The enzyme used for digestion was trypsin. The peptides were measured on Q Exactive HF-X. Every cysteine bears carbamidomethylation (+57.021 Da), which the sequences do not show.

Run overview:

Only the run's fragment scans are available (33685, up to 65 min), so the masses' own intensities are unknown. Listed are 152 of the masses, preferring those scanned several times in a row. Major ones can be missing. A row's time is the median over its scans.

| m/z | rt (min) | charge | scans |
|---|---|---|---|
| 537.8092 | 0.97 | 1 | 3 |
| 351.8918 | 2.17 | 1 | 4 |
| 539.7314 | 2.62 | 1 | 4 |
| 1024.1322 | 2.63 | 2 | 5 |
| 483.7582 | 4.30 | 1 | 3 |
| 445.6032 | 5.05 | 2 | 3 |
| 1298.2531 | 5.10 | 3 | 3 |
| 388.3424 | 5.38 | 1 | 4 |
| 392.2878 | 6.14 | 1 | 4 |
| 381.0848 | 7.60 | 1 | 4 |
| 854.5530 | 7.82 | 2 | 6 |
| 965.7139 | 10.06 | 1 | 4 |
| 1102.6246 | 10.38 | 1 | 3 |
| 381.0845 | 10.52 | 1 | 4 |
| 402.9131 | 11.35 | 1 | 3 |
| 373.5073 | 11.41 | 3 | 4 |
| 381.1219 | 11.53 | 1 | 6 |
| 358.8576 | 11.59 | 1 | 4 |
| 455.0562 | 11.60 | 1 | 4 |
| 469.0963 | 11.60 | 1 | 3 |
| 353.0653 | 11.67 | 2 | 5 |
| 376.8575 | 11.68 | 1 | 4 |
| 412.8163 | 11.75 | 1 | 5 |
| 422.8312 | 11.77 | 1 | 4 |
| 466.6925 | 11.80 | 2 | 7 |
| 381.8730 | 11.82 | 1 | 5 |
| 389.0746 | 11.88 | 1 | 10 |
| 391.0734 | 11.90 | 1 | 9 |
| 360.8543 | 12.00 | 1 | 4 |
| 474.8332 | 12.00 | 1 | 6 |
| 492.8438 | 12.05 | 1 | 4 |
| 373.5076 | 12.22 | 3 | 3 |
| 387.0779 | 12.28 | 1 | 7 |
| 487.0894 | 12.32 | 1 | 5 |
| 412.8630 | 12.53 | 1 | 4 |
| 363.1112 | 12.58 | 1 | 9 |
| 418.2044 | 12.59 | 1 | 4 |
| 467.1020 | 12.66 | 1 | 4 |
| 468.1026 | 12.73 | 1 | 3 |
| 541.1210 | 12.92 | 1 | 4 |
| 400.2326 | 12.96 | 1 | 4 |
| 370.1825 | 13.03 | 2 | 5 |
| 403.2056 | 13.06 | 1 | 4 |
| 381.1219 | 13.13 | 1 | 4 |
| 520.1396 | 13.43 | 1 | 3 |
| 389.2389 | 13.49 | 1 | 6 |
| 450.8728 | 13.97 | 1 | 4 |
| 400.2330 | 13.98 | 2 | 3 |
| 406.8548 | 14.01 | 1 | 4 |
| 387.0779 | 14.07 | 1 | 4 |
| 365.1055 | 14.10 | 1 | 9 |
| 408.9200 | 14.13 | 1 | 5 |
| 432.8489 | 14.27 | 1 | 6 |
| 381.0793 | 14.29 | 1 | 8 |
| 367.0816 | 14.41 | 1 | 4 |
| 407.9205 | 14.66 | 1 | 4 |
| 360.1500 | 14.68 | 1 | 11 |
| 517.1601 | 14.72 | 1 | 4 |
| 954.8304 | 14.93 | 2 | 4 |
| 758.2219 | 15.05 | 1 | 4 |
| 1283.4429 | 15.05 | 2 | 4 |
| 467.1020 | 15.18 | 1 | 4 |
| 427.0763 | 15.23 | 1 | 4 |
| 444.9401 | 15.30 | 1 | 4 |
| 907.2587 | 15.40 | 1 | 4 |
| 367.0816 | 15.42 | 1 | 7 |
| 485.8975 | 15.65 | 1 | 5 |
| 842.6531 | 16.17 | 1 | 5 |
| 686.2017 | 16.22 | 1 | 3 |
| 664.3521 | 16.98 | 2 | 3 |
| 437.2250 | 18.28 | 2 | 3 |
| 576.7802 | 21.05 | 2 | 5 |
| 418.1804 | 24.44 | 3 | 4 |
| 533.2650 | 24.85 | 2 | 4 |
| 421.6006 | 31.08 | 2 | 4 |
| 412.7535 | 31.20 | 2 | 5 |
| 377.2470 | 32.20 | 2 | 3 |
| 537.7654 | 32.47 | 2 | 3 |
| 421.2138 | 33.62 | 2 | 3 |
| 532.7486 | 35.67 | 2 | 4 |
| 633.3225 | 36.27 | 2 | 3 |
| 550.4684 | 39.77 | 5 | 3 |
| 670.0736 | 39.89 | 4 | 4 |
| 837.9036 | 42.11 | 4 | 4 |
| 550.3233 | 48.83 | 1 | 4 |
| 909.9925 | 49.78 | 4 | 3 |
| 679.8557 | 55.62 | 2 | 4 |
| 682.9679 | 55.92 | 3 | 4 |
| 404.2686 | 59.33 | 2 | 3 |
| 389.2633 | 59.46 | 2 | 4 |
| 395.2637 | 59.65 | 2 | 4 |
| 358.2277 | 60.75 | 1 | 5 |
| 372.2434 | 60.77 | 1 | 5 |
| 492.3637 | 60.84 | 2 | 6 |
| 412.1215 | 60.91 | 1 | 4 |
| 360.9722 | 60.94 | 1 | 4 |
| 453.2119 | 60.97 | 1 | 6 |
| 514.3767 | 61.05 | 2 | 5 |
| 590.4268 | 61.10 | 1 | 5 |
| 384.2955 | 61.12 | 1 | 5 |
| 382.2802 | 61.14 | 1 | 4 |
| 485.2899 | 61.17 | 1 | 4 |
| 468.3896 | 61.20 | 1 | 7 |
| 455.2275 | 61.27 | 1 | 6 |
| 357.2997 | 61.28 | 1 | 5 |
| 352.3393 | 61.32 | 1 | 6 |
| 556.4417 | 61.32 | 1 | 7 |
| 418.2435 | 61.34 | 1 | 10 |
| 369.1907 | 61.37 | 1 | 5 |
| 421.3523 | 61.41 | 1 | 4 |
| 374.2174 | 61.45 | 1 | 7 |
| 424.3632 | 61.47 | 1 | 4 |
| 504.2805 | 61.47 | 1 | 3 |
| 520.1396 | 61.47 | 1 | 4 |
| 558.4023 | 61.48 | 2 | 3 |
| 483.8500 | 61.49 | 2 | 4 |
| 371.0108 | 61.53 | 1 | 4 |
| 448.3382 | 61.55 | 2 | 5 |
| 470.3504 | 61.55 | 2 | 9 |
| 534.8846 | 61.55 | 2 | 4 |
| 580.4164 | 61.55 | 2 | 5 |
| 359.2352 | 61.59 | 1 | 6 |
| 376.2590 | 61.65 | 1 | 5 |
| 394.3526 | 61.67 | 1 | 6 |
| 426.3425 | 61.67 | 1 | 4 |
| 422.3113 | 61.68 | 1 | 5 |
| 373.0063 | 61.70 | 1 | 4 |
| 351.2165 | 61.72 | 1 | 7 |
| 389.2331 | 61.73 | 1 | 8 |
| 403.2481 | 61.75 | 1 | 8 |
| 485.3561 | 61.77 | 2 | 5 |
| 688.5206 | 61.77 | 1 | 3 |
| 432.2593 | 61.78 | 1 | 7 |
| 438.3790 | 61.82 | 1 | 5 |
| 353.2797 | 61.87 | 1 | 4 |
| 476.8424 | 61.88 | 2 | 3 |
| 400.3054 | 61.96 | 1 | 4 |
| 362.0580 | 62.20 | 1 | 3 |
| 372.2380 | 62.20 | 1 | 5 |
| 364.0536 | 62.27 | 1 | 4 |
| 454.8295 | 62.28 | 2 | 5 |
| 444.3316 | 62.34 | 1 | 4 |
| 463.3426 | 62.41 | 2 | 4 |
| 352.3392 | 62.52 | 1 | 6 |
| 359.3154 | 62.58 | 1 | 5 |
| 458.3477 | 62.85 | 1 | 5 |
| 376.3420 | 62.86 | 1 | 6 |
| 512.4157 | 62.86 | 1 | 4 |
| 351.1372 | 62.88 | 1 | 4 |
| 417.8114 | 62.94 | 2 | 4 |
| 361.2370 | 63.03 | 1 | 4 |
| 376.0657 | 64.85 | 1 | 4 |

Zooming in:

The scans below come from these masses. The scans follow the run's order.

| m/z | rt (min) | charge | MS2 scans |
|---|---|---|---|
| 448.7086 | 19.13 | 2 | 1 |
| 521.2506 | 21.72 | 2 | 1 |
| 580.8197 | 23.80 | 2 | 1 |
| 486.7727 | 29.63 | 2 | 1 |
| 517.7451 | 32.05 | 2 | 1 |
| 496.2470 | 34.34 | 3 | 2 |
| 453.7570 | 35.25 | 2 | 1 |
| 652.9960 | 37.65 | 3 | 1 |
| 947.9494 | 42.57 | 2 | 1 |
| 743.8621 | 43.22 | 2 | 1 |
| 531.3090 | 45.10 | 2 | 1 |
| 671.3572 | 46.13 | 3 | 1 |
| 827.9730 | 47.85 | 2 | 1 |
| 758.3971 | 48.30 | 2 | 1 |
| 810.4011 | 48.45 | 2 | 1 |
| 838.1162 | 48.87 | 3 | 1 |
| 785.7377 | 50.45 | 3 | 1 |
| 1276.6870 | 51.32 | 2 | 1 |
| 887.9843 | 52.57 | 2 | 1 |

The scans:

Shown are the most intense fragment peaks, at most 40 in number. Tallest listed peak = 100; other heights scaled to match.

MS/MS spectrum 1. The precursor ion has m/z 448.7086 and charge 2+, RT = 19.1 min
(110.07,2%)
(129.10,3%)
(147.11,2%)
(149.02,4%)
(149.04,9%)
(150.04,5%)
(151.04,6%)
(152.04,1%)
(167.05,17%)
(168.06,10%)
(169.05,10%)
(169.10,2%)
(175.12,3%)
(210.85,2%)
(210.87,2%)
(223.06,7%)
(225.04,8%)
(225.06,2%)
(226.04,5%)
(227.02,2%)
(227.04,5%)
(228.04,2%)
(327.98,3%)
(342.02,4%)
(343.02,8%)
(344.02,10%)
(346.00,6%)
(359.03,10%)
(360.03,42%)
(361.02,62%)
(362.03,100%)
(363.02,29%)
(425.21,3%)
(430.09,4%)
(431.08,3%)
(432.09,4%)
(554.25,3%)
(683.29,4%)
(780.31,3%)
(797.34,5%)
Fragment annotation: 175.12 [y1], 425.21 [y3], 554.25 [y4], 683.29 [y5], 797.34 [y6], 780.31 [y6-NH3]
Peptide matches:
* VNEESYR [probable, 85%]

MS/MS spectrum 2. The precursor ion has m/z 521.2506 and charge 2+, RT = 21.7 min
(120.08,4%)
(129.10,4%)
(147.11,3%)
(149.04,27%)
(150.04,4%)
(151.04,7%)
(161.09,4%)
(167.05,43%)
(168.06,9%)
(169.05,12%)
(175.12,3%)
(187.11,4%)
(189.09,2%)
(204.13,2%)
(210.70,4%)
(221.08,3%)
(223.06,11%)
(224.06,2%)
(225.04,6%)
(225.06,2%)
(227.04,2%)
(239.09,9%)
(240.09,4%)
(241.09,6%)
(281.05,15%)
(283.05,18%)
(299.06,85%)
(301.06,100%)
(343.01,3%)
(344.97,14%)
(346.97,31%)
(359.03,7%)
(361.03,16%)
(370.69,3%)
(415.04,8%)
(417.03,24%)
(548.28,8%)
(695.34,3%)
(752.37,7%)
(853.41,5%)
Fragment annotation: 175.12 [y1], 548.28 [y6], 695.34 [y7], 752.37 [y8], 853.41 [y9], 189.09 [b2], 161.09 [a2], 120.08 [imm F]
Peptide matches:
* TSTGFSTGGAR [probable, 90%]

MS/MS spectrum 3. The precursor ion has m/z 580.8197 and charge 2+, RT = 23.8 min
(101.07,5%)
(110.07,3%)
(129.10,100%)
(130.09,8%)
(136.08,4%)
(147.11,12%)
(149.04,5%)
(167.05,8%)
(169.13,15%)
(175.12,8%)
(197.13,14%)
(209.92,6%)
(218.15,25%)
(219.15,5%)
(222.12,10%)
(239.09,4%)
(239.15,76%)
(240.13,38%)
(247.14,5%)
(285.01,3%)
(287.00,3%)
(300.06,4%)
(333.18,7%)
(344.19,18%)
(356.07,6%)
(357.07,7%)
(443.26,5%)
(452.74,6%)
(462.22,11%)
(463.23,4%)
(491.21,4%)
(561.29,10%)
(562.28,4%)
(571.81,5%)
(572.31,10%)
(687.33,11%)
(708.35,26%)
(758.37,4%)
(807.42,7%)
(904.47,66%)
Fragment annotation: 147.11 [y1], 218.15 [y2], 333.18 [y3], 462.22 [y4], 561.29 [y5], 708.35 [y6], 807.42 [y7], 904.47 [y8], 452.74 [y8++], 129.10 [y1-H2O], 130.09 [y1-NH3], 239.15 [b2-H2O], 240.13 [b2-NH3], 101.07 [a1], 571.81 [prec-H2O++], 572.31 [prec-NH3++], 169.13 [internal-PV-CO], 197.13 [internal-PV], 219.15 [internal-VF-CO], 247.14 [internal-VF], 344.19 [internal-PVF], 443.26 [internal-PVFV], 491.21 [internal-FVED], 687.33 [internal-PVFVED]
Peptide matches:
* QKPVFVEDAK [confident, 99%]

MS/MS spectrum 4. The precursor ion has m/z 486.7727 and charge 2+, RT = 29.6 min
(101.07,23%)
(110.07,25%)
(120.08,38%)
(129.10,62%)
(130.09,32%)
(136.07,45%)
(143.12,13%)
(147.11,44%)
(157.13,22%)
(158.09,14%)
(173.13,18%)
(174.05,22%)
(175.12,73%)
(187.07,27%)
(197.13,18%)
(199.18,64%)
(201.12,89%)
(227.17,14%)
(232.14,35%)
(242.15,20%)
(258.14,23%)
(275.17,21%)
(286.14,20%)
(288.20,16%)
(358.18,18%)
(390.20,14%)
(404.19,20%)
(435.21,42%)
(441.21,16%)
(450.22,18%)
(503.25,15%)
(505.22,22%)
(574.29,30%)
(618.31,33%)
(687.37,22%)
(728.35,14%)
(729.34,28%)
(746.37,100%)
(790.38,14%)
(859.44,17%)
Fragment annotation: 147.11 [y1], 275.17 [y2], 390.20 [y3], 505.22 [y4], 618.31 [y5], 746.37 [y6], 859.44 [y7], 227.17 [b2], 129.10 [y1-H2O], 130.09 [y1-NH3], 258.14 [y2-NH3], 728.35 [y6-H2O], 729.34 [y6-NH3], 199.18 [a2], 101.07 [imm Q]
Peptide matches:
* ILQIDDQK [confident, 99%]

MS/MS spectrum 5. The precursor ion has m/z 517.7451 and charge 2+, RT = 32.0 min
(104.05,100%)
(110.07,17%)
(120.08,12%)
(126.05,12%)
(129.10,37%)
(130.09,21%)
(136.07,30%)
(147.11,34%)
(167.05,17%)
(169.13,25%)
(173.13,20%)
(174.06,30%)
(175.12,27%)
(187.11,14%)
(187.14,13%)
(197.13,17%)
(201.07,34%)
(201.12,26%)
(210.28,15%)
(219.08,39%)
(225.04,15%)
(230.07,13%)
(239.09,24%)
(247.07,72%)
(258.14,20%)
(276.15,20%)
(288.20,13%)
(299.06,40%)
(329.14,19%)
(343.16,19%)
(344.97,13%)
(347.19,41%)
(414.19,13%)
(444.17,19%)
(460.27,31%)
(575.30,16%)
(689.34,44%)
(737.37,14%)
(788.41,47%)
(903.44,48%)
Fragment annotation: 147.11 [y1], 276.15 [y2], 347.19 [y3], 460.27 [y4], 575.30 [y5], 689.34 [y6], 788.41 [y7], 903.44 [y8], 247.07 [b2], 129.10 [y1-H2O], 130.09 [y1-NH3], 258.14 [y2-H2O], 219.08 [a2], 230.07 [internal-ND], 329.14 [internal-DVN], 343.16 [internal-NDL], 444.17 [internal-DVND], 104.05 [imm M]
Peptide matches:
* MDVNDLAEK [confident, 99%]

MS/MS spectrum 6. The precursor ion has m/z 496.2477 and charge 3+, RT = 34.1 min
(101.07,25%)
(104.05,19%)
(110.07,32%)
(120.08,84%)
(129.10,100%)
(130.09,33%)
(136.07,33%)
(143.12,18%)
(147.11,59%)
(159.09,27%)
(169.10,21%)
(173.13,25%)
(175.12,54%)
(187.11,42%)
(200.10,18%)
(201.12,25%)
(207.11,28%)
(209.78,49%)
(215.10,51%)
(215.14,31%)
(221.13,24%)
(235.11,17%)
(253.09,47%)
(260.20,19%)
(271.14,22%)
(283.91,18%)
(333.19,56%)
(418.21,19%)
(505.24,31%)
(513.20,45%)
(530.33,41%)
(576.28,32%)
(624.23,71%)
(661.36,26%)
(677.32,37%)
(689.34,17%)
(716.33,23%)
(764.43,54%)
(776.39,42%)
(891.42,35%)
Fragment annotation: 147.11 [y1], 260.20 [y2], 530.33 [y5], 764.43 [y7], 253.09 [b2], 624.23 [b5], 129.10 [y1-H2O], 130.09 [y1-NH3], 271.14 [internal-AQA], 418.21 [internal-FAQA], 101.07 [imm Q], 110.07 [imm H], 120.08 [imm F]
Peptide matches:
* DHNEQVSFAQAIK [confident, 99%]

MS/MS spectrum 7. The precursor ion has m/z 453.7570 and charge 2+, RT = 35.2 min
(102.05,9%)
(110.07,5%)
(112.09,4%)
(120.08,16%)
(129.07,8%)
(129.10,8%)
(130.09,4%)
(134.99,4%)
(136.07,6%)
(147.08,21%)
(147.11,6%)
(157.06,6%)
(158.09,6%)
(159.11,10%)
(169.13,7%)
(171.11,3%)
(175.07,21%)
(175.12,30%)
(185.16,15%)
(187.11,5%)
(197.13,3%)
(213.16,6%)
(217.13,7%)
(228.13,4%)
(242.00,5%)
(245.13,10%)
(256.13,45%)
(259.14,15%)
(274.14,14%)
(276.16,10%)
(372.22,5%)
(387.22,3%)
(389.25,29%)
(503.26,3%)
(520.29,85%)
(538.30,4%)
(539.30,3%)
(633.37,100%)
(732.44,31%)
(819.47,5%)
Fragment annotation: 175.12 [y1], 276.16 [y2], 389.25 [y3], 520.29 [y4], 633.37 [y5], 732.44 [y6], 819.47 [y7], 175.07 [b2], 274.14 [b3], 387.22 [b4], 158.09 [y1-NH3], 259.14 [y2-NH3], 372.22 [y3-NH3], 503.26 [y4-NH3], 157.06 [b2-H2O], 256.13 [b3-H2O], 147.08 [a2], 159.11 [internal-SV-CO], 185.16 [internal-VL-CO], 187.11 [internal-SV], 213.16 [internal-VL], 217.13 [internal-LM-CO], 245.13 [internal-LM], 112.09 [imm R-NH3]
Peptide matches:
* SSVLMITR [confident, 99%]

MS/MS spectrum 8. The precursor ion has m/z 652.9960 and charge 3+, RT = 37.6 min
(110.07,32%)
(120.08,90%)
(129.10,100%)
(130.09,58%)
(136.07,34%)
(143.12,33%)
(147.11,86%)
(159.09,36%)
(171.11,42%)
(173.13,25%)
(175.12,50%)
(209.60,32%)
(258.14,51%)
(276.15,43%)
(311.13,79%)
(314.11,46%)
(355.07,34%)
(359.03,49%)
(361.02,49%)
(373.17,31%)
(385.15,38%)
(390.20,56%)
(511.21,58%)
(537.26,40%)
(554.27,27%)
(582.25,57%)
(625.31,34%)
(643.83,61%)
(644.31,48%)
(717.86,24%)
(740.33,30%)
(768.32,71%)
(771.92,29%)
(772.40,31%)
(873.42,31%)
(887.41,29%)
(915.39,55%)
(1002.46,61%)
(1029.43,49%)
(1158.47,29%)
Fragment annotation: 175.12 [y1], 625.31 [y5], 873.42 [y7], 1002.46 [y8], 643.83 [y11++], 314.11 [b3-NH3], 385.15 [b4-NH3], 554.27 [b6-H2O], 110.07 [imm H], 120.08 [imm F]
Peptide matches:
* QAMAVAVANVETFHNAQR [probable, 90%]

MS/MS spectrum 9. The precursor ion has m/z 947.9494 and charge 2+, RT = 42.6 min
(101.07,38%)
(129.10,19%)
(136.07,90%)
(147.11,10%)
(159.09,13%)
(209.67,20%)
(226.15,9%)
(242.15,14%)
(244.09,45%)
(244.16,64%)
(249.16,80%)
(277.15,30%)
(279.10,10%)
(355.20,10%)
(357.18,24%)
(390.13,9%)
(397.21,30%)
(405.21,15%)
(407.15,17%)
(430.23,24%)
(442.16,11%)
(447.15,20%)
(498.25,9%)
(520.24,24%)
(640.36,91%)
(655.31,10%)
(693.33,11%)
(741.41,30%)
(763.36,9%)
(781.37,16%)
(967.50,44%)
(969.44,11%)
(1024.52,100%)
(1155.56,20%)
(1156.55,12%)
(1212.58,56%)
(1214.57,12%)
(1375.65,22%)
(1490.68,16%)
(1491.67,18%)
Fragment annotation: 147.11 [y1], 244.16 [y2], 430.23 [y4], 640.36 [y6], 741.41 [y7], 967.50 [y9], 1024.52 [y10], 1155.56 [y11], 1212.58 [y12], 1375.65 [y13], 1490.68 [y14], 277.15 [b2], 405.21 [b3], 520.24 [b4], 129.10 [y1-H2O], 226.15 [y2-H2O], 355.20 [y3-H2O], 249.16 [a2], 242.15 [internal-LQ], 244.09 [internal-QD], 279.10 [internal-DY], 357.18 [internal-LQD], 397.21 [internal-PLGE], 407.15 [internal-QDY], 101.07 [imm Q], 136.07 [imm Y]
Peptide matches:
* YLQDYGMGPETPLGEPK [confident, 99%]

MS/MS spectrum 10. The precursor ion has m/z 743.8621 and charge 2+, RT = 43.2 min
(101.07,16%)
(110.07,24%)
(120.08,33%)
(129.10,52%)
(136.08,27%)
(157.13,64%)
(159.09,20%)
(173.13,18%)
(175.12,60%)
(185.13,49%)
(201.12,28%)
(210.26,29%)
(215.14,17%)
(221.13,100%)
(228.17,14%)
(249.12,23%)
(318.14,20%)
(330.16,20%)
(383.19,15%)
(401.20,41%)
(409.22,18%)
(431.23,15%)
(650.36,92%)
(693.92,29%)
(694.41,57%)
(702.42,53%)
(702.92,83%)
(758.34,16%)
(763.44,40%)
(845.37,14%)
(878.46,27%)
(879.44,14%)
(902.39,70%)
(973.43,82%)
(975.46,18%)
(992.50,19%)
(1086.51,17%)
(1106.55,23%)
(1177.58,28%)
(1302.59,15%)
Fragment annotation: 175.12 [y1], 758.34 [y6], 845.37 [y7], 902.39 [y8], 973.43 [y9], 1086.51 [y10], 1302.59 [y12], 185.13 [b2], 401.20 [b4], 383.19 [b4-H2O], 157.13 [a2], 330.16 [internal-ITD], 120.08 [imm F], 136.08 [imm Y]
Peptide matches:
* AITDIAGSSAYFDR [confident, 99%]

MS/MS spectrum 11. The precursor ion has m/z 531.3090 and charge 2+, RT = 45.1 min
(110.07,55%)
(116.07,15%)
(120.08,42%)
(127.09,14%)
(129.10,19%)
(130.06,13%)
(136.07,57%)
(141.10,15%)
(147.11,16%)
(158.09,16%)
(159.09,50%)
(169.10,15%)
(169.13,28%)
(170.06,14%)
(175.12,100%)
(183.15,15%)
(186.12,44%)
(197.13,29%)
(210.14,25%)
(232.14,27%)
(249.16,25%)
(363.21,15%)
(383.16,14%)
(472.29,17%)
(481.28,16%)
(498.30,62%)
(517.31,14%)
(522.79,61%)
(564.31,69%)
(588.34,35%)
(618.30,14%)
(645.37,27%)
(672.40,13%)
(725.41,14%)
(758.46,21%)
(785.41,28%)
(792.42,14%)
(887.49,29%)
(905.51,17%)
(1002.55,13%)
Fragment annotation: 175.12 [y1], 564.31 [y4], 792.42 [y6], 905.51 [y7], 498.30 [b4], 645.37 [b5], 758.46 [b6], 887.49 [b7], 158.09 [y1-NH3], 481.28 [b4-NH3], 522.79 [prec-NH3++], 120.08 [imm F]
Peptide matches:
* RLLDFLER [confident, 99%]

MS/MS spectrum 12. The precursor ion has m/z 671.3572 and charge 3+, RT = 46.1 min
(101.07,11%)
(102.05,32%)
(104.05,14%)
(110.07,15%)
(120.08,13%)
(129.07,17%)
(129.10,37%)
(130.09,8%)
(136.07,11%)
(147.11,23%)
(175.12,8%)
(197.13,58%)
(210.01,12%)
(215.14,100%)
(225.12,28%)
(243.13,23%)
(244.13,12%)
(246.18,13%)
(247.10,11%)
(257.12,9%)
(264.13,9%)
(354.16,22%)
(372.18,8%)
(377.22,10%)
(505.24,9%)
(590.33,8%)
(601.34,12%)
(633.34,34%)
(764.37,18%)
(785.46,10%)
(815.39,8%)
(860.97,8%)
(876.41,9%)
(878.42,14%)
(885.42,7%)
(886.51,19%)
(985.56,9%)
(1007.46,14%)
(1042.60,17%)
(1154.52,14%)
Fragment annotation: 175.12 [y1], 601.34 [y5], 785.46 [y7], 886.51 [y8], 1042.60 [y10], 590.33 [y11++], 860.97 [y16++], 815.39 [b7-H2O], 505.24 [b9-H2O++], 101.07 [a1], 264.13 [a2], 102.05 [imm E], 110.07 [imm H], 136.07 [imm Y]
Peptide matches:
* QYAEIIDHGVTLAQQVAR [probable, 90%]
Looks chimeric with: EIELEDKFENMGAQMVK (3+, m/z 670.99): 147.11 [y1], 243.13 [b2], 246.18 [y2], 372.18 [b3], 377.22 [y3], 633.34 [y6], 878.42 [y8], 1007.46 [y9], 1154.52 [y10]

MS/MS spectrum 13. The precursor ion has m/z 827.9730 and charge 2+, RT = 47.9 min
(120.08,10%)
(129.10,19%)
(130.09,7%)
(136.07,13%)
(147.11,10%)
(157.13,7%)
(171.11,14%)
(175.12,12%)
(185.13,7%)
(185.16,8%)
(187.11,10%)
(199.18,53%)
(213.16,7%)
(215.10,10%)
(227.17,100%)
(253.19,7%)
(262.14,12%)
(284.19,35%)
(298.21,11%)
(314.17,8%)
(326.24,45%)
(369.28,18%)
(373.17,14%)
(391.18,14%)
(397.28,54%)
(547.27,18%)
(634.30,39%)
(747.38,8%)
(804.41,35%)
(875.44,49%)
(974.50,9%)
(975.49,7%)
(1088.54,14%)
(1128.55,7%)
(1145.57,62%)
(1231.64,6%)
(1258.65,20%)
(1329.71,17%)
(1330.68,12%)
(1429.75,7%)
Fragment annotation: 147.11 [y1], 262.14 [y2], 391.18 [y3], 547.27 [y5], 634.30 [y6], 747.38 [y7], 804.41 [y8], 875.44 [y9], 974.50 [y10], 1088.54 [y11], 1145.57 [y12], 1258.65 [y13], 1329.71 [y14], 227.17 [b2], 326.24 [b3], 397.28 [b4], 129.10 [y1-H2O], 130.09 [y1-NH3], 373.17 [y3-H2O], 1128.55 [y12-NH3], 199.18 [a2], 369.28 [a4], 157.13 [internal-AI-CO], 171.11 [internal-VA], 185.13 [internal-AI], 185.16 [internal-LV-CO], 213.16 [internal-LV], 284.19 [internal-LVA]
Peptide matches:
* ILVAIGNVAGISGVEDK [confident, 99%]

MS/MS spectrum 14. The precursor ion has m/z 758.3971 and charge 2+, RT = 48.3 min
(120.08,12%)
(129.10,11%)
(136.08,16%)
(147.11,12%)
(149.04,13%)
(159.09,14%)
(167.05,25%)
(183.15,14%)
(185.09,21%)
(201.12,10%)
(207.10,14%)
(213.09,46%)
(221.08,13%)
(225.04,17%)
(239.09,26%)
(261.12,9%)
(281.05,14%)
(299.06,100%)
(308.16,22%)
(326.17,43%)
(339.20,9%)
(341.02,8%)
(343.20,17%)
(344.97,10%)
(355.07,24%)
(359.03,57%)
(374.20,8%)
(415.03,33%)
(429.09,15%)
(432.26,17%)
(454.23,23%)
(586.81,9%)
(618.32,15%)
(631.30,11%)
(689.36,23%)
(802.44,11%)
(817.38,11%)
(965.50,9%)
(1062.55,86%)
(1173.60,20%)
Fragment annotation: 147.11 [y1], 432.26 [y3], 618.32 [y5], 689.36 [y6], 802.44 [y7], 965.50 [y8], 1062.55 [y9], 213.09 [b2], 326.17 [b3], 454.23 [b4], 129.10 [y1-H2O], 586.81 [y10-H2O++], 308.16 [b3-H2O], 185.09 [a2], 261.12 [internal-PY], 339.20 [internal-PIQ], 374.20 [internal-PYI], 631.30 [internal-PYIAGE], 136.08 [imm Y], 159.09 [imm W]
Peptide matches:
* DPIQPYIAGEWVK [confident, 99%]

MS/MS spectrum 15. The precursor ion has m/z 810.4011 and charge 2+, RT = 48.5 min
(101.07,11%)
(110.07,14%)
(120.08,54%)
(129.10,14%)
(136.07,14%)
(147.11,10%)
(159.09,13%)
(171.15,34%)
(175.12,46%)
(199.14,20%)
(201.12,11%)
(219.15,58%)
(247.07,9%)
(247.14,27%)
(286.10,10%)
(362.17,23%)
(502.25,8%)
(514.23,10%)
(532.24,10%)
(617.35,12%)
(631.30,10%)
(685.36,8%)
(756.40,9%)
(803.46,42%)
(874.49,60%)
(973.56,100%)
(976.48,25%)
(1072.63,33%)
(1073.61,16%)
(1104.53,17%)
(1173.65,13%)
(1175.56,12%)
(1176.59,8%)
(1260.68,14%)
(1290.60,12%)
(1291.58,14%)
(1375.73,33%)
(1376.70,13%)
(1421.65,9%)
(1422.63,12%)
Fragment annotation: 175.12 [y1], 685.36 [y5], 756.40 [y6], 976.48 [y8], 1104.53 [y9], 1175.56 [y10], 1290.60 [y11], 1421.65 [y12], 199.14 [b2], 171.15 [a2], 101.07 [imm Q], 120.08 [imm F], 136.07 [imm Y]
Peptide matches:
* VVMDAQGYALYFSR [confident, 99%]

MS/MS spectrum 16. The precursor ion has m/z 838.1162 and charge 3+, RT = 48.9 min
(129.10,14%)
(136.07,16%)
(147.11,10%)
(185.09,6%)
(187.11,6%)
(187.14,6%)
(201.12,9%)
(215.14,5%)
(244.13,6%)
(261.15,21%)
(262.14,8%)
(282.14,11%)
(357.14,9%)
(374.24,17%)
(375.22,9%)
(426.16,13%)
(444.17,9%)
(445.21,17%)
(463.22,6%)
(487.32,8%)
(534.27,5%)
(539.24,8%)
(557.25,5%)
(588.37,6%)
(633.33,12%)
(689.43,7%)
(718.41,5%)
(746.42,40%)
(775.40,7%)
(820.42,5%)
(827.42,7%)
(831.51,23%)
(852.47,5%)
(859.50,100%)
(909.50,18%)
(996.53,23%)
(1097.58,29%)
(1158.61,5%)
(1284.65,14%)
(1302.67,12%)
Fragment annotation: 147.11 [y1], 261.15 [y2], 374.24 [y3], 487.32 [y4], 588.37 [y5], 909.50 [y8], 996.53 [y9], 1097.58 [y10], 827.42 [y16++], 534.27 [b4], 633.33 [b5], 746.42 [b6], 859.50 [b7], 1158.61 [b10], 1302.67 [b12], 129.10 [y1-H2O], 244.13 [y2-NH3], 1284.65 [b12-H2O], 831.51 [a7], 185.09 [internal-PS], 187.14 [internal-IT-CO], 201.12 [internal-SI], 215.14 [internal-IT], 357.14 [internal-PSDG], 444.17 [internal-PSDGS], 557.25 [internal-PSDGSI], 136.07 [imm Y]
Peptide matches:
* TRFEVLIPSDGSITSGYTTIINK [confident, 99%]

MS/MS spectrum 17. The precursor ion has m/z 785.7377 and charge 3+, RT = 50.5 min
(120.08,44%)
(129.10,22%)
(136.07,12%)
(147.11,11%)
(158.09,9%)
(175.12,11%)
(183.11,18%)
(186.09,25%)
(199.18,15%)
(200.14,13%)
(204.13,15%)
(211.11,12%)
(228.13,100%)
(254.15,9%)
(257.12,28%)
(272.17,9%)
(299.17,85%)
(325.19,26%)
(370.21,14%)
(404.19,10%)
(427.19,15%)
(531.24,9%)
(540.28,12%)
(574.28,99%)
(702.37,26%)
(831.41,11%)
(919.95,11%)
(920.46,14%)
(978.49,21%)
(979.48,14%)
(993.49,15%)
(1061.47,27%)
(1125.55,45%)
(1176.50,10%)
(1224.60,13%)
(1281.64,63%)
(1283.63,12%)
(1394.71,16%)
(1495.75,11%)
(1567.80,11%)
Fragment annotation: 147.11 [y1], 204.13 [y2], 574.28 [y6], 702.37 [y7], 831.41 [y8], 978.49 [y9], 1125.55 [y10], 1281.64 [y12], 1394.71 [y13], 1495.75 [y14], 919.95 [y19++], 993.49 [y20++], 228.13 [b2], 299.17 [b3], 370.21 [b4], 129.10 [y1-H2O], 211.11 [b2-NH3], 200.14 [a2], 158.09 [internal-NA-CO], 186.09 [internal-NA], 257.12 [internal-NAA], 404.19 [internal-NAAF], 120.08 [imm F], 920.46 [y19++ iso1]
Peptide matches:
* INAAFGSGAATIGVFFEKPGSEGK [confident, 99%]

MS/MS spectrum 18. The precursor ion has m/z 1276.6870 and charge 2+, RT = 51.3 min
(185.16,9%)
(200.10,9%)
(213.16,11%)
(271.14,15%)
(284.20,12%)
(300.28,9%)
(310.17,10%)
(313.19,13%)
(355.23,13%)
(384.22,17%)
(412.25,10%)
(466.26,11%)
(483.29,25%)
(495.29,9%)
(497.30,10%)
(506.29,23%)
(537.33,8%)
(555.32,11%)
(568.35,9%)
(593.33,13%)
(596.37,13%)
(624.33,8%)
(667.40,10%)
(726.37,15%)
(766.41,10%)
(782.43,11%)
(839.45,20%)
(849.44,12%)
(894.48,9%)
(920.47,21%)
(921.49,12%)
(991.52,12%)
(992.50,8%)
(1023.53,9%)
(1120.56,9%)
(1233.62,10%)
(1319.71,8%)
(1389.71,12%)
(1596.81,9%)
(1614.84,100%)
Fragment annotation: 310.17 [y2], 506.29 [y4], 593.33 [y5], 849.44 [y7], 920.47 [y8], 991.52 [y9], 1120.56 [y10], 1233.62 [y11], 1389.71 [y13], 1614.84 [y15], 213.16 [b2], 284.20 [b3], 412.25 [b4], 483.29 [b5], 596.37 [b6], 667.40 [b7], 782.43 [b8], 839.45 [b9], 1319.71 [b14], 1596.81 [y15-H2O], 466.26 [b5-NH3], 921.49 [b10-NH3], 185.16 [a2], 200.10 [internal-AQ], 271.14 [internal-AQA], 313.19 [internal-IAQ], 384.22 [internal-IAQA], 495.29 [internal-PQGVI], 624.33 [internal-PQGVIE]
Peptide matches:
* VIAQALADGVPQGVIEAAQQSPVYK [confident, 99%]

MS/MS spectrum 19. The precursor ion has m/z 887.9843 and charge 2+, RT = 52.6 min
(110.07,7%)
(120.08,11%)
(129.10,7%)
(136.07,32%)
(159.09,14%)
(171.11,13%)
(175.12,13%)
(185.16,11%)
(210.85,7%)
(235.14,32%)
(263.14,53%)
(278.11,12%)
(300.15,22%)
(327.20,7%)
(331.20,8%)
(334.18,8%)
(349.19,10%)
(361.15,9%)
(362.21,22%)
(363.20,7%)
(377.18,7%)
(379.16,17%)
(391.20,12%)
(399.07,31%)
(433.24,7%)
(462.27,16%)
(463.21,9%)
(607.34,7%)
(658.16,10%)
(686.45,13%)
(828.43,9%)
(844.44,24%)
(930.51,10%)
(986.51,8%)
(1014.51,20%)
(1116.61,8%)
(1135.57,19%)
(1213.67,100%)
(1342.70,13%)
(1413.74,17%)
Fragment annotation: 175.12 [y1], 686.45 [y6], 930.51 [y8], 1116.61 [y10], 1213.67 [y11], 607.34 [y11++], 1342.70 [y12], 1413.74 [y13], 263.14 [b2], 362.21 [b3], 433.24 [b4], 235.14 [a2], 171.11 [internal-VA], 300.15 [internal-VAE], 463.21 [internal-YVAE], 136.07 [imm Y]
Peptide matches:
* VYVAEPSVEDTIAILR [confident, 99%]

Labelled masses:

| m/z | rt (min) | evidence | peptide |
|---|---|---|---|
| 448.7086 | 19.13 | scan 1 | VNEESYR |
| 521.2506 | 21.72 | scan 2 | TSTGFSTGGAR |
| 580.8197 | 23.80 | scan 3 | QKPVFVEDAK |
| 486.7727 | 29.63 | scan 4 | ILQIDDQK |
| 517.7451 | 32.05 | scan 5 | MDVNDLAEK |
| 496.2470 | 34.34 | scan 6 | DHNEQVSFAQAIK |
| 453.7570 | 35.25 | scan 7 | SSVLMITR |
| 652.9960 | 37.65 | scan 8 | QAMAVAVANVETFHNAQR |
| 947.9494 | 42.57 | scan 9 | YLQDYGMGPETPLGEPK |
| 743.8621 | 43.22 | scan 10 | AITDIAGSSAYFDR |
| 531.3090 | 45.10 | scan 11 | RLLDFLER |
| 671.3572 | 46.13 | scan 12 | QYAEIIDHGVTLAQQVAR |
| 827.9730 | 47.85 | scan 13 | ILVAIGNVAGISGVEDK |
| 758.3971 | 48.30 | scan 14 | DPIQPYIAGEWVK |
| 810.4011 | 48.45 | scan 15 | VVMDAQGYALYFSR |
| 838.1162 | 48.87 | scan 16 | TRFEVLIPSDGSITSGYTTIINK |
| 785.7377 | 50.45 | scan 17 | INAAFGSGAATIGVFFEKPGSEGK |
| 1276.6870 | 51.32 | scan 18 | VIAQALADGVPQGVIEAAQQSPVYK |
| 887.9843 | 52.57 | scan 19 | VYVAEPSVEDTIAILR |